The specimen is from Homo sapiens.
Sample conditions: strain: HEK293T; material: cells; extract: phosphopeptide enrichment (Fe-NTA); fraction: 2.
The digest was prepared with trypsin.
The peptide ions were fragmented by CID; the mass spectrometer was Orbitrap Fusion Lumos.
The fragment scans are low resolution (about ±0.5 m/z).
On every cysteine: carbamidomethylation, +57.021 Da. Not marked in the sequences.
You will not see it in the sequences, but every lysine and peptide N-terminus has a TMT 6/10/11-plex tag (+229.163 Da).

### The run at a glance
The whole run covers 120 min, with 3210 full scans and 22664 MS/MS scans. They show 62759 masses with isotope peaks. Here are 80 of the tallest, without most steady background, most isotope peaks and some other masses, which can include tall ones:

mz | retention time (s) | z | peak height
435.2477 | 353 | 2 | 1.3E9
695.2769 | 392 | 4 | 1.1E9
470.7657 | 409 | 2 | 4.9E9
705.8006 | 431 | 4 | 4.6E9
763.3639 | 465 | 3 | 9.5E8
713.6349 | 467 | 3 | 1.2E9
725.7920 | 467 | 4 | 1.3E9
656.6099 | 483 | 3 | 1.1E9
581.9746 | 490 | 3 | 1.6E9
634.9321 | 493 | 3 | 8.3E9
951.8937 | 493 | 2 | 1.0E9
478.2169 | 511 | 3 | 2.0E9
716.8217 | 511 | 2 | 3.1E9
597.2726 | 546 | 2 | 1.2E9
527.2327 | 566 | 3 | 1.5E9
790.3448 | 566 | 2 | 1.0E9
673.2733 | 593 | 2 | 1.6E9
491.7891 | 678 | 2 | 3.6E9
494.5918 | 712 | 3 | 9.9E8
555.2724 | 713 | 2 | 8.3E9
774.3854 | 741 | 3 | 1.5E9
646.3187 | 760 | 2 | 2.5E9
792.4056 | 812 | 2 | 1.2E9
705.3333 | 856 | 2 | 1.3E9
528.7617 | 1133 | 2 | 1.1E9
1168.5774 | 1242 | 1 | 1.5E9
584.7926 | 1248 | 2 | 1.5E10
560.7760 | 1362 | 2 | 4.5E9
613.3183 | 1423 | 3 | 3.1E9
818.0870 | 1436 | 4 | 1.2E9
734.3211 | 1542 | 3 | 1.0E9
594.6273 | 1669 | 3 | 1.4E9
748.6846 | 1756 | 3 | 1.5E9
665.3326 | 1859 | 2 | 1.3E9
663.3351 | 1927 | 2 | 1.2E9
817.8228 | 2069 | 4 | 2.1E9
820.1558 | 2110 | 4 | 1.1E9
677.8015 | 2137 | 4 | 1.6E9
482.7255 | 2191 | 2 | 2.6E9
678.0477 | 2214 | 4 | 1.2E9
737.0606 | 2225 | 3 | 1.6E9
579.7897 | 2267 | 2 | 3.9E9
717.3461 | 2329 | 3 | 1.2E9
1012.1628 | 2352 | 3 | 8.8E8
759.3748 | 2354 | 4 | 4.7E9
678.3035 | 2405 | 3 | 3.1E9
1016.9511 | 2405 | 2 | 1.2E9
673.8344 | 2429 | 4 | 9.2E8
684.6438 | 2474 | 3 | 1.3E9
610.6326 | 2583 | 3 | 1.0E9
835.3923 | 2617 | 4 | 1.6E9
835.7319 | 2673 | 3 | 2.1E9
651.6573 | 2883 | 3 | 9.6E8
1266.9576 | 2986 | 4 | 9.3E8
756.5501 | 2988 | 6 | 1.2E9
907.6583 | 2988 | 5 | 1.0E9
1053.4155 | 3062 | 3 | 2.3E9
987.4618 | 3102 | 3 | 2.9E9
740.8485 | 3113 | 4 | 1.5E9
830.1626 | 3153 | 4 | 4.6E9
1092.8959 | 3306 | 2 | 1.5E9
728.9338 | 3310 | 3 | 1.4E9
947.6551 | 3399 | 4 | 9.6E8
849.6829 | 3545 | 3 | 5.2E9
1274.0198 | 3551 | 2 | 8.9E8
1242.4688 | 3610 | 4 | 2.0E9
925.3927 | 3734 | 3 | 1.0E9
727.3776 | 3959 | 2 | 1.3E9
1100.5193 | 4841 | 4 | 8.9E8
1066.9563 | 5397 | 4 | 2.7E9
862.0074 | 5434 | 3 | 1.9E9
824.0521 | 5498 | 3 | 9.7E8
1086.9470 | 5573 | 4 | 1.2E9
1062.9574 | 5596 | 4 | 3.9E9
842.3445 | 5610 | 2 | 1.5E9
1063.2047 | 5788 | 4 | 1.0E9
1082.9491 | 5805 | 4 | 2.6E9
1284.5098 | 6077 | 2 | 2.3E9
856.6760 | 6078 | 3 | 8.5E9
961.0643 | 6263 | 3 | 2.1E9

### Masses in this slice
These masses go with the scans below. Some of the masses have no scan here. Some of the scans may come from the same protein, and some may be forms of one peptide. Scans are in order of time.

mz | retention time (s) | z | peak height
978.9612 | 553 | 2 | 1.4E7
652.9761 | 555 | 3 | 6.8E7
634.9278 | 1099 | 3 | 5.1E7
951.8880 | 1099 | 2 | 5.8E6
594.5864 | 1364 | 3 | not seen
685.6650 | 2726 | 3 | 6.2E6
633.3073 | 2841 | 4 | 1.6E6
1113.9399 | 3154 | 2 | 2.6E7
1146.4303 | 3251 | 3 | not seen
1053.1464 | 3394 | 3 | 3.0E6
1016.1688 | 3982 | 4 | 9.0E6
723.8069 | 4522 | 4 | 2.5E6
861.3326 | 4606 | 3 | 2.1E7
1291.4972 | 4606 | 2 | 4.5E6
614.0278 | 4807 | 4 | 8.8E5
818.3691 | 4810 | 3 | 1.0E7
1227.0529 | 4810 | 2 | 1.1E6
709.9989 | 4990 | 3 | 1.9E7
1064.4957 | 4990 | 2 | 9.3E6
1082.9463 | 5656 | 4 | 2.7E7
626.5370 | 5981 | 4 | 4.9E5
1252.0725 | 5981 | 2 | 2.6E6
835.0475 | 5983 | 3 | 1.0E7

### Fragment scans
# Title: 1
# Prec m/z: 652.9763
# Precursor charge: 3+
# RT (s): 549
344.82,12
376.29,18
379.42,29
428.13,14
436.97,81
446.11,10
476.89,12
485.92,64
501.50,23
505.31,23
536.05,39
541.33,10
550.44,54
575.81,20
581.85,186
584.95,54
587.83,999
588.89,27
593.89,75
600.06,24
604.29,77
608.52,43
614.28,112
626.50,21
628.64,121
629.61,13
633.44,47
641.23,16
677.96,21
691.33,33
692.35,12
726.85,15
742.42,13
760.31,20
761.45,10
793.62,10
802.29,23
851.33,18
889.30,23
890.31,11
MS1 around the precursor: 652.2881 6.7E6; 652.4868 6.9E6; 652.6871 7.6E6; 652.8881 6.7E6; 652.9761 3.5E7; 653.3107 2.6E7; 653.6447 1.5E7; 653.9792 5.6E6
Assigned peaks: 505.31 y2+ +EK; 691.33 y4+ +GE; 550.44 b5++; 760.31 y5-H3PO4+; 889.30 y6-H3PO4+; 379.42 b3-H3PO4++; 436.97 b4-H3PO4++; 501.50 b5-H3PO4++; 584.95 b6-H3PO4++; 677.96 b8-H3PO4++; 692.35 y4+ isotope; 761.45 y5-H3PO4+ isotope; 890.31 y6-H3PO4+ isotope
Peptide matches:
* TKS(ph)DES(ph)GEEK, moderate, 75%
* T(ph)KSDES(ph)GEEK, very weak, 25%
Localization is not certain.
From: La-related protein 1 (LARP1, Q6PKG0)

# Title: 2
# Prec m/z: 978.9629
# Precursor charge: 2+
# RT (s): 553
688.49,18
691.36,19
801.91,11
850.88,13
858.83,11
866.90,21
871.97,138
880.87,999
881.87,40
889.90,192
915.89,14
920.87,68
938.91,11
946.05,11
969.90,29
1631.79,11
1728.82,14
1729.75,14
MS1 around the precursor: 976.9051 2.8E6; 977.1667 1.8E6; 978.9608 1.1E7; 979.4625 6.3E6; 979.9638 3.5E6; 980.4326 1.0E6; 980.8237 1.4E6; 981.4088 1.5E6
Assigned peaks: 691.36 y4+; 688.49 b2+ +TK; 969.90 precursor-H2O++
Peptide matches:
* TKS(ph)DES(ph)GEEK, moderate, 80%
* T(ph)KSDES(ph)GEEK, very weak, 5%
Localization is not certain.
From: La-related protein 1 (LARP1, Q6PKG0)

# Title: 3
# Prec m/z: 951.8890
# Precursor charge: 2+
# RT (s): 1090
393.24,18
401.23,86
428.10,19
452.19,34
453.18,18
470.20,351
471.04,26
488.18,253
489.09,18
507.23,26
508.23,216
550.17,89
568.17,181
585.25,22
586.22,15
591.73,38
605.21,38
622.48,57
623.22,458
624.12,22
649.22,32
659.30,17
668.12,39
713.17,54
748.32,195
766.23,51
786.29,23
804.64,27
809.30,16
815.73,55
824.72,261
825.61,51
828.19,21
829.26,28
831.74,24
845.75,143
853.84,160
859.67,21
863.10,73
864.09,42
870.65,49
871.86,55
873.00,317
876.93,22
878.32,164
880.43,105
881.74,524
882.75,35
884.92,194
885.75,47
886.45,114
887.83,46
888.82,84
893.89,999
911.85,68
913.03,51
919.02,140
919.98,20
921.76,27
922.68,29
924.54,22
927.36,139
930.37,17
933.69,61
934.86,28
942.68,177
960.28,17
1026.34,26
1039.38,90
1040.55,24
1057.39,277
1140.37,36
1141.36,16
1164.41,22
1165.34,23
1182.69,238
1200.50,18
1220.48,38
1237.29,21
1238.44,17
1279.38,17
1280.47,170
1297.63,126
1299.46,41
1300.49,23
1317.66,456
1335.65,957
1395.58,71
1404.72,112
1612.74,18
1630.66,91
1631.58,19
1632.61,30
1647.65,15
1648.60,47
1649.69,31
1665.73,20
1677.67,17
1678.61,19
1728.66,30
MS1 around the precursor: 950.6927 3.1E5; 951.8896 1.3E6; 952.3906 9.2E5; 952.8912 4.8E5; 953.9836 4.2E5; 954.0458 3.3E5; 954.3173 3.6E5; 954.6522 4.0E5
Assigned peaks: 401.23 y3+ +PER; 568.17 y4+ +S(ph); 1280.47 y9+; 1395.58 y10+ +D; 393.24 b1+ +Y; 508.23 b2+ +D; 623.22 b3+ +D; 786.29 b4+ +Y; 1057.39 b6+ +RD; 1220.48 b7+ +Y; 1335.65 b8+ +D; 1728.66 b11+ +S(ph)PE; 470.20 y4-H3PO4+; 585.25 y5-H3PO4+; 748.32 y6-H3PO4+; 828.19 y6-H2O+; 829.26 y6-NH3+; 591.73 y9-H3PO4++; 1297.63 y10-H3PO4+; 649.22 y10-H3PO4++; 605.21 b3-H2O+; 924.54 b5-H2O+; 1039.38 b6-H2O+; 1630.66 b11-H3PO4+; 550.17 y4-H2O+ or y8-H2O++; 942.68 precursor-H2O++; 471.04 y4-H3PO4+ isotope; 624.12 b3+ isotope; 1631.58 b11-H3PO4+ isotope
Peptide matches:
* YDDYRDYDS(ph)PER, very strong, 99%
From: RNA-binding protein 5 (RBM5, P52756)

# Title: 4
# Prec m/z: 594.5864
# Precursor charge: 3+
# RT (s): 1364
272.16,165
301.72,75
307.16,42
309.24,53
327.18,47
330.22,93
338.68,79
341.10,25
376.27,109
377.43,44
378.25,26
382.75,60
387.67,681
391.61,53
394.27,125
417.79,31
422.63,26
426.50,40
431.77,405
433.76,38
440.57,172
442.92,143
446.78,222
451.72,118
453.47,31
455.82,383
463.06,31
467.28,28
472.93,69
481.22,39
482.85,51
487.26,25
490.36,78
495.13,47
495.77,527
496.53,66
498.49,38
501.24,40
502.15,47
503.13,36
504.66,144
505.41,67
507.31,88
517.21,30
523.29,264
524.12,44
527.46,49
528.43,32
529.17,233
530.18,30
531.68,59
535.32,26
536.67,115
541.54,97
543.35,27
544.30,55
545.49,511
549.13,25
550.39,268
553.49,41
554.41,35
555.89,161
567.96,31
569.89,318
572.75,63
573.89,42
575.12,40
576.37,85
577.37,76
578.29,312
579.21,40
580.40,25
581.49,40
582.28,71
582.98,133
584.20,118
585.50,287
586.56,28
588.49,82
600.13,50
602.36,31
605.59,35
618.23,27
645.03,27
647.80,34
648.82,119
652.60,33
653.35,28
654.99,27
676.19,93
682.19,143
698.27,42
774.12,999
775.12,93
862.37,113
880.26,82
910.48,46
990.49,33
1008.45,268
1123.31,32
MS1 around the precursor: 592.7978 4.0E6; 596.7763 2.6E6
Assigned peaks: 272.16 y2+ +PR; 774.12 y6+; 387.67 y6++; 451.72 y7++ +Q; 501.24 b3+ +TLG; 682.19 b4+ +T(ph); 880.26 b6+ +PT; 440.57 b6++; 1008.45 b7+ +Q; 676.19 y6-H3PO4+; 862.37 b6-H2O+; 431.77 b6-H2O++; 910.48 b7-H3PO4+; 455.82 b7-H3PO4++; 495.77 b7-H2O++; 504.66 b7++ or b8-H3PO4++; 588.49 precursor-H2O+++; 775.12 y6+ isotope
Peptide matches:
* TLGT(ph)PTQPGS(ph)T(ph)PR, moderate, 65%
* T(ph)LGTPTQPGS(ph)T(ph)PR, very weak, 20%
Localization is not certain.
From: Nucleoporin NUP35 (NUP35, Q8NFH5)

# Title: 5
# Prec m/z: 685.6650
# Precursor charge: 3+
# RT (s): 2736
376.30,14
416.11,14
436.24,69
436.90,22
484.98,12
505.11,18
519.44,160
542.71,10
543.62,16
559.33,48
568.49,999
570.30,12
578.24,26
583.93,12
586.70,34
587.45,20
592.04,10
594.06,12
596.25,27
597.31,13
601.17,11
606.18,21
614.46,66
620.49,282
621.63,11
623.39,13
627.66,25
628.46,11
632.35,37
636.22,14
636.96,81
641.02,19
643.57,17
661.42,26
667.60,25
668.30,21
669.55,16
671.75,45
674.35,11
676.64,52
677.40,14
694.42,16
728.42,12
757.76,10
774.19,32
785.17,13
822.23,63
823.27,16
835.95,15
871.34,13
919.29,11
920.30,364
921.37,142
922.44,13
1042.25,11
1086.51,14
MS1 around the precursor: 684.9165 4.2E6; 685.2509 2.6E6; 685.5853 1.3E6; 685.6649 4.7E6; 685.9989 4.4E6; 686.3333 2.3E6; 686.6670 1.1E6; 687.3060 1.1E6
Assigned peaks: 606.18 y3+ +TEK; 436.24 y6++ +PPA; 568.49 y8++ +PS(ph); 920.30 b6+; 559.33 y8-H2O++; 596.25 b4-H3PO4+; 822.23 b6-H3PO4+; 519.44 y8-H3PO4++ or y7++; 597.31 b4-H3PO4+ isotope; 823.27 b6-H3PO4+ isotope; 921.37 b6+ isotope
Peptide matches:
* VSPT(ph)PEPS(ph)PPATEK, weak, 55%
* VS(ph)PTPEPS(ph)PPATEK, weak, 40%
Localization is not certain.
From: APC membrane recruitment protein 1 (AMER1, Q5JTC6)

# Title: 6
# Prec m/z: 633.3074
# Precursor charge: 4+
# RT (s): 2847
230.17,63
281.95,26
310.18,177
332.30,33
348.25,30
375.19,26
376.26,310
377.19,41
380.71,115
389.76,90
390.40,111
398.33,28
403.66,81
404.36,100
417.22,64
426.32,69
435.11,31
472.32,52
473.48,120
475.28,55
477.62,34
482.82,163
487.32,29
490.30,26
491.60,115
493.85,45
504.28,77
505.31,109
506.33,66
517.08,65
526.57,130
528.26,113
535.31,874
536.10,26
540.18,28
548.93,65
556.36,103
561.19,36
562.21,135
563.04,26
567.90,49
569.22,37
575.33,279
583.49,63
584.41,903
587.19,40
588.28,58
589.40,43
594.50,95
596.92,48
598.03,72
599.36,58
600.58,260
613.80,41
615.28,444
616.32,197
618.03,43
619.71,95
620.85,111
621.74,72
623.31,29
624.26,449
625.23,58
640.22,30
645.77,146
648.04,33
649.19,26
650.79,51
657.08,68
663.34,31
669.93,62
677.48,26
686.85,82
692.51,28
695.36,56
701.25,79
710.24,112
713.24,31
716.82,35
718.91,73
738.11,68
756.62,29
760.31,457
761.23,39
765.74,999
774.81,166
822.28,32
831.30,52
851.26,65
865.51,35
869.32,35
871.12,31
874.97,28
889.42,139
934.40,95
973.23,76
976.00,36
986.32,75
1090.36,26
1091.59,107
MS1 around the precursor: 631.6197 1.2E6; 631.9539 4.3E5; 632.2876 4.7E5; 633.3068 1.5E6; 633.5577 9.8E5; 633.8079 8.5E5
Assigned peaks: 376.26 y1+ +K; 505.31 y2+ +E; 562.21 y3+ +G; 663.34 y4+ +T; 889.42 y6+ +PE; 645.77 y9++ +PHS(ph); 710.24 y10++ +E; 774.81 y11++ +E; 831.30 y12++ +L; 874.97 y13++ +S; 624.26 b4+; 695.36 b5+ +A; 556.36 b9++; 620.85 b10++ +E; 934.40 b15++; 765.74 y11-H2O++; 377.19 y1+ isotope; 563.04 y3+ isotope; 625.23 b4+ isotope
Peptide matches:
* PAPEASSLEEPHS(ph)PETGEK, very strong, 99%
From: APC membrane recruitment protein 1 (AMER1, Q5JTC6)

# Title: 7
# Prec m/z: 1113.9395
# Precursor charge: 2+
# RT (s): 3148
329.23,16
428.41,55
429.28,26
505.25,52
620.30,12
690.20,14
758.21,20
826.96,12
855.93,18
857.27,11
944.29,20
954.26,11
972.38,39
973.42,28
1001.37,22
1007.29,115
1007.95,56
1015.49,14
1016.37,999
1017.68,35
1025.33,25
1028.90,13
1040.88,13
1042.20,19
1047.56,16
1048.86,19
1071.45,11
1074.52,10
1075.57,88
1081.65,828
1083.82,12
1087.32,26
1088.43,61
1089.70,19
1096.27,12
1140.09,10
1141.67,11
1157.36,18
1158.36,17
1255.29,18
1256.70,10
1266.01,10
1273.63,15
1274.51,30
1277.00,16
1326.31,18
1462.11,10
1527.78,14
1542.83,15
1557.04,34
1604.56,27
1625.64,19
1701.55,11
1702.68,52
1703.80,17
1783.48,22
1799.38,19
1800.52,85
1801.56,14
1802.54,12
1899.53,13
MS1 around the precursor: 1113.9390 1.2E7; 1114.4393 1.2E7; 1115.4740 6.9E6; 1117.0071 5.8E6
Assigned peaks: 505.25 y4+; 1702.68 y14+; 428.41 b2+ +VV; 972.38 b7+; 1087.32 b8+ +D; 1042.20 y9-H3PO4+; 1157.36 y10-H3PO4+; 1604.56 y14-H3PO4+; 1701.55 y15-H3PO4+; 1800.52 y16-H3PO4+; 944.29 a7+; 973.42 b7+ isotope; 1703.80 y14+ isotope; 1801.56 y16-H3PO4+ isotope
Peptide matches:
* VVPGQFDDADS(ph)S(ph)DSENR, moderate, 70%
* VVPGQFDDADS(ph)SDS(ph)ENR, very weak, 10%
* VVPGQFDDADSS(ph)DS(ph)ENR, very weak, 10%
Localization is not certain.
From: Serine/threonine-protein kinase RIO1 (RIOK1, Q9BRS2)

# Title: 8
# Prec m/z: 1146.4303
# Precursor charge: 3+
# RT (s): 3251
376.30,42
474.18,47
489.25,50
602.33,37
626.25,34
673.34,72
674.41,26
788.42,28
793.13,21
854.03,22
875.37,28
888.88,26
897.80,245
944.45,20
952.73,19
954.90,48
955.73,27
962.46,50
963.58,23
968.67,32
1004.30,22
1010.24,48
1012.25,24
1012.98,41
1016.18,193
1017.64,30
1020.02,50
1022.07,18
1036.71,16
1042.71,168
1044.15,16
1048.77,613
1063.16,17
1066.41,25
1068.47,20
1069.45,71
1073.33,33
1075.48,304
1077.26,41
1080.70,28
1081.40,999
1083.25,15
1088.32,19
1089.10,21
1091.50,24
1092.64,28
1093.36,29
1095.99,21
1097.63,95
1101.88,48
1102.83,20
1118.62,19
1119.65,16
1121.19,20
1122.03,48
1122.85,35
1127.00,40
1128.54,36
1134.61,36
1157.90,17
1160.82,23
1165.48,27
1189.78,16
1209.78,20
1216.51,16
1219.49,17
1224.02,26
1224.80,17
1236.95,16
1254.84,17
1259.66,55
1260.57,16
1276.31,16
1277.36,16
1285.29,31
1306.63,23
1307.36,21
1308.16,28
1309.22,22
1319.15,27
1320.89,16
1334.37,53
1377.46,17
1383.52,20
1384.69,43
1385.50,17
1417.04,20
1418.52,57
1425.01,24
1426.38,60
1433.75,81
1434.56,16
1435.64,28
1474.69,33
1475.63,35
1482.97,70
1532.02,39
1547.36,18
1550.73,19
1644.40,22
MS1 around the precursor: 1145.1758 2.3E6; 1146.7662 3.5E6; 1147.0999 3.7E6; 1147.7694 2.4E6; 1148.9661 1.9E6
Assigned peaks: 376.30 y1+ +K; 489.25 y2+ +L; 602.33 y3+ +L; 673.34 y4+ +A; 788.42 y5+ +D; 875.37 y6+ +S; 962.46 y7+ +S; 1091.50 y8+ +E; 1306.63 y10+ +SQ; 1435.64 y11+ +E; 1550.73 y12+ +D; 854.03 y13++ +R; 897.80 y14++ +S; 954.90 y15++ +D; 474.18 b2+ +ED; 1285.29 b7+; 1644.40 b10+ +EDD; 1066.41 b14++; 1433.75 y22-H3PO4++; 1334.37 b20-H3PO4++; 674.41 y4+ isotope; 963.58 y7+ isotope
Peptide matches:
* EDS(ph)T(ph)S(ph)ES(ph)EDDSRDESQESSDALLK, very strong, 98%
From: Cell division cycle-associated 7-like protein (CDCA7L, Q96GN5)

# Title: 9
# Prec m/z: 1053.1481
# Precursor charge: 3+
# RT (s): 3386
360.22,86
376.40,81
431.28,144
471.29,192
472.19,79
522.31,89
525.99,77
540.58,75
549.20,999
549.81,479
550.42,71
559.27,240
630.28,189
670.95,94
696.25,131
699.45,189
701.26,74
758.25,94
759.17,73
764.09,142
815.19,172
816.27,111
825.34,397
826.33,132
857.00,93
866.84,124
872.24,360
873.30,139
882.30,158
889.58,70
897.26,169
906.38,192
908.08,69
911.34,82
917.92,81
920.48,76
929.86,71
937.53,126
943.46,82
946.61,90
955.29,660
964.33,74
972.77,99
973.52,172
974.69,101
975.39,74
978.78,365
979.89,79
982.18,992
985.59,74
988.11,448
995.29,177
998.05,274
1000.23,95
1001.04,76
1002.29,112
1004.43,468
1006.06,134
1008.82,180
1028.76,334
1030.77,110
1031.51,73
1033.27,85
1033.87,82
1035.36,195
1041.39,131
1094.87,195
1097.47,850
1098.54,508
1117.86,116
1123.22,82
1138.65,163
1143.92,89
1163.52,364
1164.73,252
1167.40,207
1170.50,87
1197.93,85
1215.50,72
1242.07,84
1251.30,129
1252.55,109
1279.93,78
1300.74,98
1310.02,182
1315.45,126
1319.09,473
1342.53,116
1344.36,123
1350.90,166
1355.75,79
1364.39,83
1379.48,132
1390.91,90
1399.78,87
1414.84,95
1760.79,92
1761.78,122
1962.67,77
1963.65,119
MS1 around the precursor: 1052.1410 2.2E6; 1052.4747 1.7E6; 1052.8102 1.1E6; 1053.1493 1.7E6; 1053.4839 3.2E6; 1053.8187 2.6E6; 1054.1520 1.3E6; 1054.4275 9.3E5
Assigned peaks: 360.22 y4+; 431.28 y5+ +A; 559.27 y7+ +GA; 630.28 y8+ +A; 701.26 y9+ +A; 758.25 y10+ +G; 872.24 y12+ +GG; 943.46 y13+ +A; 1097.47 y15+ +PG; 549.20 y15++; 670.95 y18++ +GGE; 699.45 y19++ +G; 764.09 y20++ +E; 857.00 y22++ +GE; 998.05 y24++ +S(ph)D; 1138.65 y27++ +PAI; 1167.40 y28++ +G; 1344.36 y32++; 471.29 b2+ +QL; 696.25 b5+ +PGA; 825.34 b6+ +E; 882.30 b7+ +G; 1163.52 b10+ +PAI; 1760.79 b15+; 1143.92 b22++; 1364.39 b29++; 1399.78 b30++ +A; 917.92 b18-H3PO4++; 982.18 b19-H3PO4++; 1123.22 b23-H3PO4++; 1215.50 b26-H3PO4++; 1251.30 b27-H3PO4++; 1414.84 b32-H3PO4++; 1030.77 b19++ or b20-H3PO4++; 826.33 b6+ isotope; 873.30 y12+ isotope; 1098.54 y15+ isotope; 1761.78 b15+ isotope
Peptide matches:
* QLPGAEGPAIS(ph)DGEEGGGEPGAGGGAAGAAGAGR, very strong, 99%
From: La-related protein 1 (LARP1, Q6PKG0)

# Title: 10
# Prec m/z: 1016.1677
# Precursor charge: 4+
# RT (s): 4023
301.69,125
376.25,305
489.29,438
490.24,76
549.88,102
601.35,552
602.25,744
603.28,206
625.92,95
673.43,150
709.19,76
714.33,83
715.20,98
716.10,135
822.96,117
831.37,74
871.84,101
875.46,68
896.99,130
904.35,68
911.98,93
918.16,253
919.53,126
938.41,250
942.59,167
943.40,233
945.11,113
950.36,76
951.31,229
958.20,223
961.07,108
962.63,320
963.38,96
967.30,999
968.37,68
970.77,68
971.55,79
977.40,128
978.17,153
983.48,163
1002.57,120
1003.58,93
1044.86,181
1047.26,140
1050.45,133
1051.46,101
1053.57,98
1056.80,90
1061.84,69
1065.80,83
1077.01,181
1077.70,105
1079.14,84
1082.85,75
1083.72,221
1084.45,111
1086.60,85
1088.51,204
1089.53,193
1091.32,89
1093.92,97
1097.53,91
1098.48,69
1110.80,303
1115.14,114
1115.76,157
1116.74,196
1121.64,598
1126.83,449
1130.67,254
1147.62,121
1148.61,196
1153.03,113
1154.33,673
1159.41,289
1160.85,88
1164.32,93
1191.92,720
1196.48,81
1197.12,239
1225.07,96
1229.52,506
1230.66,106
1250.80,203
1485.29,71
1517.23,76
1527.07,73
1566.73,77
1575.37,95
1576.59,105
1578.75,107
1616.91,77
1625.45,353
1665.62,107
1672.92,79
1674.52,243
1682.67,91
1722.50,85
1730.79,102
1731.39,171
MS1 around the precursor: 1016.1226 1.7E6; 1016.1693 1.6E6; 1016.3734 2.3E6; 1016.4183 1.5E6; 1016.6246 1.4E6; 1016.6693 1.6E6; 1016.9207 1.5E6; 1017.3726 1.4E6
Assigned peaks: 376.25 y1+ +K; 489.29 y2+ +L; 602.25 y3+ +L; 301.69 y3++; 673.43 y4+ +A; 875.46 y6+ +SD; 962.63 y7+ +S; 1077.01 y17++; 1160.85 y18++ +S(ph); 1225.07 y19++ +E; 1682.67 y25++; 983.48 b6+; 549.88 b7++ +D; 871.84 b11++; 919.53 b19+++; 1130.67 b25+++; 1730.79 b26++ +A; 1154.33 b26+++; 1191.92 b27+++ +L; 1229.52 b28+++ +L; 822.96 b11-H3PO4++; 970.77 b13-H3PO4++; 1121.64 b26-H3PO4+++; 490.24 y2+ isotope; 603.28 y3+ isotope
Peptide matches:
* QVIQREDS(ph)T(ph)S(ph)ES(ph)EDDSRDESQESSDALLK, weak, 50%
* QVIQREDS(ph)T(ph)S(ph)ESEDDS(ph)RDESQESSDALLK, very weak, 10%
* QVIQREDS(ph)T(ph)S(ph)ESEDDSRDES(ph)QESSDALLK, very weak, 5%
Localization is not certain.
From: Cell division cycle-associated 7-like protein (CDCA7L, Q96GN5), if the peptide is right

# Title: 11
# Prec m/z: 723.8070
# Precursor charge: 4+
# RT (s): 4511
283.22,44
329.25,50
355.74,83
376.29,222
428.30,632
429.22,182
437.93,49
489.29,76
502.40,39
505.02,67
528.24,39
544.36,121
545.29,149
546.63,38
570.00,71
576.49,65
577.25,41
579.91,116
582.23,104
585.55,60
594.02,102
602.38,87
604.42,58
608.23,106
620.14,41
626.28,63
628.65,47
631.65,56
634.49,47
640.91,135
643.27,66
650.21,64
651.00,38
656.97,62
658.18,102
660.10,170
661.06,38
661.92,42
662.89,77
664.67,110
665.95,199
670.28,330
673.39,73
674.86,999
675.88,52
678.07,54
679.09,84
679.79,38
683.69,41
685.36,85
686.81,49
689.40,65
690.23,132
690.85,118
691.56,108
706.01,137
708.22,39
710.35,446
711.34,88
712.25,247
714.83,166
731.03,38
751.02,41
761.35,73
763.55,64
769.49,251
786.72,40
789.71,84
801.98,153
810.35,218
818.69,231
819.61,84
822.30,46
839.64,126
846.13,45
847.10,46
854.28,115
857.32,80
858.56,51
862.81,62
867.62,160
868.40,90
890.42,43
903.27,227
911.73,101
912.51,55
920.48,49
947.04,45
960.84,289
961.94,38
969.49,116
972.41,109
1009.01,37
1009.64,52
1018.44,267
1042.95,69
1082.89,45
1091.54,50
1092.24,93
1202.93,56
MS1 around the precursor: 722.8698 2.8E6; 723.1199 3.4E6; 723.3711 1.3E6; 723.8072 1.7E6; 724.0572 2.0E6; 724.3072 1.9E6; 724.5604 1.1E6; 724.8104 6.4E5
Assigned peaks: 376.29 y1+ +K; 489.29 y2+ +L; 604.42 y3+ +D; 810.35 y10++; 903.27 y12++ +AD; 1018.44 y14++ +DD; 1092.24 y15++ +F; 329.25 b1+ +V; 428.30 b2+ +V; 582.23 b4+ +PG; 710.35 b5+ +Q; 972.41 b7+ +FD; 761.35 y10-H3PO4++; 969.49 y14-H3PO4++; 1042.95 y15-H3PO4++; 960.84 y13++ or b15-H3PO4++; 429.22 b2+ isotope; 711.34 b5+ isotope
Peptide matches:
* VVPGQFDDADS(ph)S(ph)DS(ph)ENRDLK, strong, 95%
From: Serine/threonine-protein kinase RIO1 (RIOK1, Q9BRS2)

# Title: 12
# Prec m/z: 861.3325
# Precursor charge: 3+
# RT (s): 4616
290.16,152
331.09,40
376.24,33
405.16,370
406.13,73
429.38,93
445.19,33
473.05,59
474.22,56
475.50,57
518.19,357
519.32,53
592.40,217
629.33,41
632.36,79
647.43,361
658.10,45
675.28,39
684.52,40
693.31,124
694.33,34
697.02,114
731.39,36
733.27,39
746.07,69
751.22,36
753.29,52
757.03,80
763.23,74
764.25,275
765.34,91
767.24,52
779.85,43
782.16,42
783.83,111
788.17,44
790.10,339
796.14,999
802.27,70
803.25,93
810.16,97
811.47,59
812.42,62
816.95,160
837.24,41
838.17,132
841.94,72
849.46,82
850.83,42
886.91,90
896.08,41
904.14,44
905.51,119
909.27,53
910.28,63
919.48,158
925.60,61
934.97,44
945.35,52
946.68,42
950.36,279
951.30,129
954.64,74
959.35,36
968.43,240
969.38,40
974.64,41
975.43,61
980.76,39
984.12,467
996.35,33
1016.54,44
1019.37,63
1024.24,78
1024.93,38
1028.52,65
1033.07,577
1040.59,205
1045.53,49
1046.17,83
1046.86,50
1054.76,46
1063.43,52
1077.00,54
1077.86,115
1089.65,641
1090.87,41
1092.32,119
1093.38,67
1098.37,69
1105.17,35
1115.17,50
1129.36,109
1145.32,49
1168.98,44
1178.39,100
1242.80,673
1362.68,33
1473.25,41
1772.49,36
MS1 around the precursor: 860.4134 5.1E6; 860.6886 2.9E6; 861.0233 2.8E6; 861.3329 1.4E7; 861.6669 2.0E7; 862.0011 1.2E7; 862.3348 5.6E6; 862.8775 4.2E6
Assigned peaks: 290.16 y2+ +DR; 405.16 y3+ +D; 518.19 y4+ +I; 647.43 y5+ +E; 810.16 y6+ +Y; 1092.32 y8+ +S(ph)D; 733.27 y11++ +DEE; 816.95 y12++ +S(ph); 945.35 y14++ +AW; 445.19 b2+ +NT; 592.40 b3+ +F; 693.31 b4+ +T; 764.25 b5+ +A; 950.36 b6+ +W; 1772.49 b12+; 886.91 b12++; 968.43 b13++ +Y; 1033.07 b14++ +E; 1089.65 b15++ +I; 629.33 y5-H2O+; 675.28 b4-H2O+; 1019.37 b7-H3PO4+; 632.36 b9-H3PO4++; 697.02 b10-H3PO4++; 838.17 b12-H3PO4++; 919.48 b13-H3PO4++; 984.12 b14-H3PO4++; 1040.59 b15-H3PO4++; 406.13 y3+ isotope; 519.32 y4+ isotope; 694.33 b4+ isotope; 765.34 b5+ isotope; 951.30 b6+ isotope; 1093.38 y8+ isotope
Peptide matches:
* NTFTAWS(ph)DEES(ph)DYEIDDR, very strong, 99%
From: La-related protein 1 (LARP1, Q6PKG0)

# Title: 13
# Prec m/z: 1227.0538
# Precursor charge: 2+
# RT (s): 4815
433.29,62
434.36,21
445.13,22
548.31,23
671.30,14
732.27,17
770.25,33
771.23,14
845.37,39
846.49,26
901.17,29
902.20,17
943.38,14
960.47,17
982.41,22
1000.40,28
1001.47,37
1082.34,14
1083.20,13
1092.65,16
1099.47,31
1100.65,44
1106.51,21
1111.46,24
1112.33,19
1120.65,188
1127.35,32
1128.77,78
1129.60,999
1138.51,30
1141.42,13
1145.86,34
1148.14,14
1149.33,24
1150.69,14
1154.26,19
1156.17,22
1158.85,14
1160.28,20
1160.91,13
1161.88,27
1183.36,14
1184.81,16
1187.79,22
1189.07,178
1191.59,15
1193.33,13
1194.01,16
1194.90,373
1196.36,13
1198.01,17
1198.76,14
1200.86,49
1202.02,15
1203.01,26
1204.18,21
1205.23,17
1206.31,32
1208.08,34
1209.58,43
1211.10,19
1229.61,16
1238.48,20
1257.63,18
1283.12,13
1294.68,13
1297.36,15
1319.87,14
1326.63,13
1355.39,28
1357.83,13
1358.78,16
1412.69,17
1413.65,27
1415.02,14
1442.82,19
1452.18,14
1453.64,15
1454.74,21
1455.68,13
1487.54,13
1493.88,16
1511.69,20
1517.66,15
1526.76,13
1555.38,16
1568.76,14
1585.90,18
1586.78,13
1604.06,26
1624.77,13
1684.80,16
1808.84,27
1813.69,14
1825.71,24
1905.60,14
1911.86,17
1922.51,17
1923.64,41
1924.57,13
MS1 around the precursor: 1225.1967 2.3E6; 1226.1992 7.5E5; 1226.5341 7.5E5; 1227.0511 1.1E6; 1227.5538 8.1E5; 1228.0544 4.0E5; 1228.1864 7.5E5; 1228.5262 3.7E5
Assigned peaks: 433.29 y2+ +GK; 548.31 y3+ +D; 445.13 b2+ +TN; 770.25 b5+ +PEV; 901.17 b6+ +M; 1000.40 b7+ +V; 1099.47 b8+ +V; 732.27 y5-H3PO4+; 845.37 y6-H3PO4+; 1127.35 y8-H3PO4+; 1355.39 y10-H3PO4+; 1454.74 y11-H3PO4+; 1813.69 y14-H3PO4+; 982.41 b7-H2O+; 434.36 y2+ isotope; 771.23 b5+ isotope; 846.49 y6-H3PO4+ isotope; 902.20 b6+ isotope; 1455.68 y11-H3PO4+ isotope
Peptide matches:
* TNPEVMVVES(ph)DLS(ph)DDGK, strong, 90%
From: Cell division cycle-associated 7-like protein (CDCA7L, Q96GN5)

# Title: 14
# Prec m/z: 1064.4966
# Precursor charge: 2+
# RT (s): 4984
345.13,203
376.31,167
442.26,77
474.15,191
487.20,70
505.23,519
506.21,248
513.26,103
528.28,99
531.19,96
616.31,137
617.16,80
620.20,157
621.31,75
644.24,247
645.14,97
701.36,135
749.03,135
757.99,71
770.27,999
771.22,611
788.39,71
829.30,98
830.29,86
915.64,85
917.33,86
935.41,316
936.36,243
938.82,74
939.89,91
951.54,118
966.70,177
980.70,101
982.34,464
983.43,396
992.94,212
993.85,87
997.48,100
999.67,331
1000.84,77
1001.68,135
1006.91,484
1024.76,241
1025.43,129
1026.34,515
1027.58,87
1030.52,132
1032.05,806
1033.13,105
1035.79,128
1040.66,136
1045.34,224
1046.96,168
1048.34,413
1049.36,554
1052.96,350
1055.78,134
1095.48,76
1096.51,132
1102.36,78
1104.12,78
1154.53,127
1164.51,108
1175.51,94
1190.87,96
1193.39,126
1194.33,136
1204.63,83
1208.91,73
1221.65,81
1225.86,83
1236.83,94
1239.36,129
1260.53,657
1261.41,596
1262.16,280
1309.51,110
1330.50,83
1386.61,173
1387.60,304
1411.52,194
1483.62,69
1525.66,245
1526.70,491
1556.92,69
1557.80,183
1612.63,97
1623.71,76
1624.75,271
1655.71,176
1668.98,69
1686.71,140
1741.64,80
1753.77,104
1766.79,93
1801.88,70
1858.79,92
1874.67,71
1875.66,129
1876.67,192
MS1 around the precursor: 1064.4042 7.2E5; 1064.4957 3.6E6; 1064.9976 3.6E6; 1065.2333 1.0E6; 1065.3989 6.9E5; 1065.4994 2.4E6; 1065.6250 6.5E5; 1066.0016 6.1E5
Assigned peaks: 376.31 y1+ +K; 505.23 y2+ +E; 620.20 y3+ +D; 935.41 y5+ +WE; 1048.34 y6+ +I; 1260.53 y8+ +PD; 345.13 b1+ +D; 474.15 b2+ +E; 531.19 b3+ +G; 644.24 b4+ +I; 701.36 b5+ +G; 1193.39 b9+; 1623.71 b12+ +WED; 487.20 y2-H2O+; 917.33 y5-H2O+; 1030.52 y6-H2O+; 1386.61 y10-H3PO4+; 513.26 b3-H2O+; 770.27 b6-H3PO4+; 982.34 b8-H3PO4+; 1095.48 b9-H3PO4+; 1175.51 b9-H2O+; 1525.66 b12-H3PO4+; 616.31 a4+; 621.31 y3+ isotope; 645.14 b4+ isotope; 771.22 b6-H3PO4+ isotope; 1261.41 y8+ isotope
Peptide matches:
* DEGIGS(ph)PDIWEDEK, very strong, 99%
From: Transcription factor AP-4 (TFAP4, Q01664)

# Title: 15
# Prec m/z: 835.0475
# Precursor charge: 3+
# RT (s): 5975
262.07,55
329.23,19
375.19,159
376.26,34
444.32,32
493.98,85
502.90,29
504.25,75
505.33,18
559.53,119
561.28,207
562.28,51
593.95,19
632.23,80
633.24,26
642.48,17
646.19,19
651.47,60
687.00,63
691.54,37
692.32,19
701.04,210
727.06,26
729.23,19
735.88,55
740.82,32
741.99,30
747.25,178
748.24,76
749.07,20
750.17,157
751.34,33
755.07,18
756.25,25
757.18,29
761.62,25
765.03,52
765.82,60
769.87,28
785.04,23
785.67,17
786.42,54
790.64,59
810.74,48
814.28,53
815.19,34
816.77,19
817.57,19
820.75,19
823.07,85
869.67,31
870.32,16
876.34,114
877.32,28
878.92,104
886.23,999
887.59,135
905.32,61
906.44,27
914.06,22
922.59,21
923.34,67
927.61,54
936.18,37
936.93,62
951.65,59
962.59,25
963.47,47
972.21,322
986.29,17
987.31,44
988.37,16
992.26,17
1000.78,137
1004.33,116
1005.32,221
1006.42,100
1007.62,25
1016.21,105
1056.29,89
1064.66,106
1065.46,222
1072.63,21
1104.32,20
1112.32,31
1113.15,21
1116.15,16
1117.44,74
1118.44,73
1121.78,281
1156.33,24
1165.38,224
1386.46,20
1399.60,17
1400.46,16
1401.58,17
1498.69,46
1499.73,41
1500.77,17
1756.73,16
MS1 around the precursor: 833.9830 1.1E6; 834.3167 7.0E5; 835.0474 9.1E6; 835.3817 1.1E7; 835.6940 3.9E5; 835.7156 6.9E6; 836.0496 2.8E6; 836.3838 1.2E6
Assigned peaks: 262.07 y2+ +SR; 375.19 y3+ +L; 504.25 y4+ +E; 561.28 y5+ +G; 632.23 y6+ +A; 876.34 y8+ +ED; 1005.32 y9+ +E; 1386.46 y12+ +S(ph)DV; 444.32 b2+ +VD; 646.19 b4+ +DS; 905.32 b7+ +TGT; 1004.33 b8+ +V; 1117.44 b9+ +I; 1399.60 b11+ +S(ph)D; 1498.69 b12+ +V; 814.28 b13++ +E; 972.21 b16++ +EDA; 1000.78 b17++ +G; 1064.66 b18++ +E; 1121.78 b19++ +L; 1165.38 b20++ +S; 987.31 y9-H2O+; 1401.58 y13-H3PO4+; 651.47 b11-H3PO4++; 701.04 b12-H3PO4++; 740.82 b12-H2O++; 887.59 b15-H3PO4++; 1016.21 b18-H3PO4++; 1072.63 b19-H3PO4++; 747.25 y7+ or b5+; 750.17 y13++ or b12++; 878.92 y16++ or b14++; 1056.29 b18-H2O++ or b18-NH3++; 376.26 y3+ isotope; 505.33 y4+ isotope; 562.28 y5+ isotope; 633.24 y6+ isotope; 906.44 b7+ isotope; 988.37 y9-H2O+ isotope; 1006.42 y9+ isotope; 1400.46 b11+ isotope; 1499.73 b12+ isotope
Peptide matches:
* VDDSTGTVIS(ph)DVEEDAGELSR, very strong, 98%
From: Afadin- and alpha-actinin-binding protein (SSX2IP, Q9Y2D8)

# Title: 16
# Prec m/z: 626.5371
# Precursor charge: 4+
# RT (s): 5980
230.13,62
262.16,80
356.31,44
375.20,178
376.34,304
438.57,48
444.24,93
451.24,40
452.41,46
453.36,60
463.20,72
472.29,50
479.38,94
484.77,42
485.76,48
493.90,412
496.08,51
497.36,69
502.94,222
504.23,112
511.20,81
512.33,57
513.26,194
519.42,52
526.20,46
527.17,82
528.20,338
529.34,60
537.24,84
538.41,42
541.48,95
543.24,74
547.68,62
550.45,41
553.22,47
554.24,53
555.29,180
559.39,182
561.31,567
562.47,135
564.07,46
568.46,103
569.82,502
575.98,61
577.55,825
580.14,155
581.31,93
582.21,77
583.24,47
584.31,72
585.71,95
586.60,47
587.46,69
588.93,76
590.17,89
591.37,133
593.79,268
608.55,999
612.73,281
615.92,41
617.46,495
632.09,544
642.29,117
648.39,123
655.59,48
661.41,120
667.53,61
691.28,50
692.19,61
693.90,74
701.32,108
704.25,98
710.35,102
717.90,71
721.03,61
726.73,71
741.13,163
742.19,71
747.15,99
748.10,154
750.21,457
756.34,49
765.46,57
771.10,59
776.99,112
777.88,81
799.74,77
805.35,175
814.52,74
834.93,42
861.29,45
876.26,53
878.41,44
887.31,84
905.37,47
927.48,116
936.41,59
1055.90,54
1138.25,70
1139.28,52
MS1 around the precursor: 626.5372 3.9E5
Assigned peaks: 262.16 y2+ +SR; 375.20 y3+ +L; 504.23 y4+ +E; 561.31 y5+ +G; 632.09 y6+ +A; 876.26 y8+ +ED; 693.90 y12++; 444.24 b2+ +VD; 905.37 b7+; 543.24 y5-H2O+; 593.79 b10-H3PO4++; 765.46 b13-H3PO4++; 805.35 b13-H2O++; 927.48 b15-H2O++; 559.39 b3+ or b9++; 701.32 y13-H3PO4++ or b12-H3PO4++; 747.15 y7+ or b5+; 750.21 y13++ or b12++; 887.31 b15-H3PO4++ or b7-H2O+; 562.47 y5+ isotope
Peptide matches:
* VDDSTGTVIS(ph)DVEEDAGELSR, weak, 40%
* VDDS(ph)TGTVISDVEEDAGELSR, very weak, 30%
* VDDST(ph)GTVISDVEEDAGELSR, very weak, 15%
* VDDSTGT(ph)VISDVEEDAGELSR, very weak, 10%
Localization is not certain.
From: Afadin- and alpha-actinin-binding protein (SSX2IP, Q9Y2D8)

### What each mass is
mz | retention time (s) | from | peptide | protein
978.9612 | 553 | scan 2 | TKS(ph)DES(ph)GEEK (site uncertain) | LARP1
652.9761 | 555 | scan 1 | TKS(ph)DES(ph)GEEK (site uncertain) | LARP1
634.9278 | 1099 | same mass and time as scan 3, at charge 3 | YDDYRDYDS(ph)PER | RBM5
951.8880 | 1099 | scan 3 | YDDYRDYDS(ph)PER | RBM5
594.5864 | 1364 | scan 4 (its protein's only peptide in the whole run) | TLGT(ph)PTQPGS(ph)T(ph)PR (site uncertain) | NUP35 (rests on one peptide)
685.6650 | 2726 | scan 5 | VSPT(ph)PEPS(ph)PPATEK (site uncertain) | AMER1
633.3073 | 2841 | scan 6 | PAPEASSLEEPHS(ph)PETGEK | AMER1
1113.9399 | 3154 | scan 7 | VVPGQFDDADS(ph)S(ph)DSENR (site uncertain) | RIOK1
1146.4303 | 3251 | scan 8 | EDS(ph)T(ph)S(ph)ES(ph)EDDSRDESQESSDALLK | CDCA7L
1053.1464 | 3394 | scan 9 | QLPGAEGPAIS(ph)DGEEGGGEPGAGGGAAGAAGAGR | LARP1
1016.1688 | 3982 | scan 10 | QVIQREDS(ph)T(ph)S(ph)ES(ph)EDDSRDESQESSDALLK (only a guess) | CDCA7L, if the peptide is right
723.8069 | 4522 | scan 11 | VVPGQFDDADS(ph)S(ph)DS(ph)ENRDLK | RIOK1
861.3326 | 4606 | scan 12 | NTFTAWS(ph)DEES(ph)DYEIDDR | LARP1
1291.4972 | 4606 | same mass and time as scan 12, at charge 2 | NTFTAWS(ph)DEES(ph)DYEIDDR | LARP1
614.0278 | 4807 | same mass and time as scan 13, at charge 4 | TNPEVMVVES(ph)DLS(ph)DDGK | CDCA7L
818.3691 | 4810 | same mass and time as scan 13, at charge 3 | TNPEVMVVES(ph)DLS(ph)DDGK | CDCA7L
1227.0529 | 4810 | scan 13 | TNPEVMVVES(ph)DLS(ph)DDGK | CDCA7L
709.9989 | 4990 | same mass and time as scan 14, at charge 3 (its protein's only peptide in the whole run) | DEGIGS(ph)PDIWEDEK | TFAP4 (rests on one peptide)
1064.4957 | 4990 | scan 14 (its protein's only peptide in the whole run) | DEGIGS(ph)PDIWEDEK | TFAP4 (rests on one peptide)
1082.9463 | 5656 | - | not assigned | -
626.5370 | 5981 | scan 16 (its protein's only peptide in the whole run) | VDDSTGTVIS(ph)DVEEDAGELSR (site uncertain) | SSX2IP (rests on one peptide)
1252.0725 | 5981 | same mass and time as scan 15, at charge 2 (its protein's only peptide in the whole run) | VDDSTGTVIS(ph)DVEEDAGELSR | SSX2IP (rests on one peptide)
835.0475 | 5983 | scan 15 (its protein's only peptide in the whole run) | VDDSTGTVIS(ph)DVEEDAGELSR | SSX2IP (rests on one peptide)

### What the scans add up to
- Scans 1, 2, 9 and 12: 3 peptides of La-related protein 1 (LARP1, Q6PKG0). These scans cover residues 80-113, 223-232 and 621-638 of its 1096 residues.
- Scans 5 and 6: 2 peptides of APC membrane recruitment protein 1 (AMER1, Q5JTC6). These scans cover residues 239-252 and 274-292 of its 1135 residues.
- Scans 7 and 11: 2 peptides of Serine/threonine-protein kinase RIO1 (RIOK1, Q9BRS2). These scans cover residues 11-30 of its 568 residues.
- Scans 8 and 13: 2 peptides of Cell division cycle-associated 7-like protein (CDCA7L, Q96GN5). These scans cover residues 96-112 and 193-216 of its 454 residues. Scan 10 may belong here too.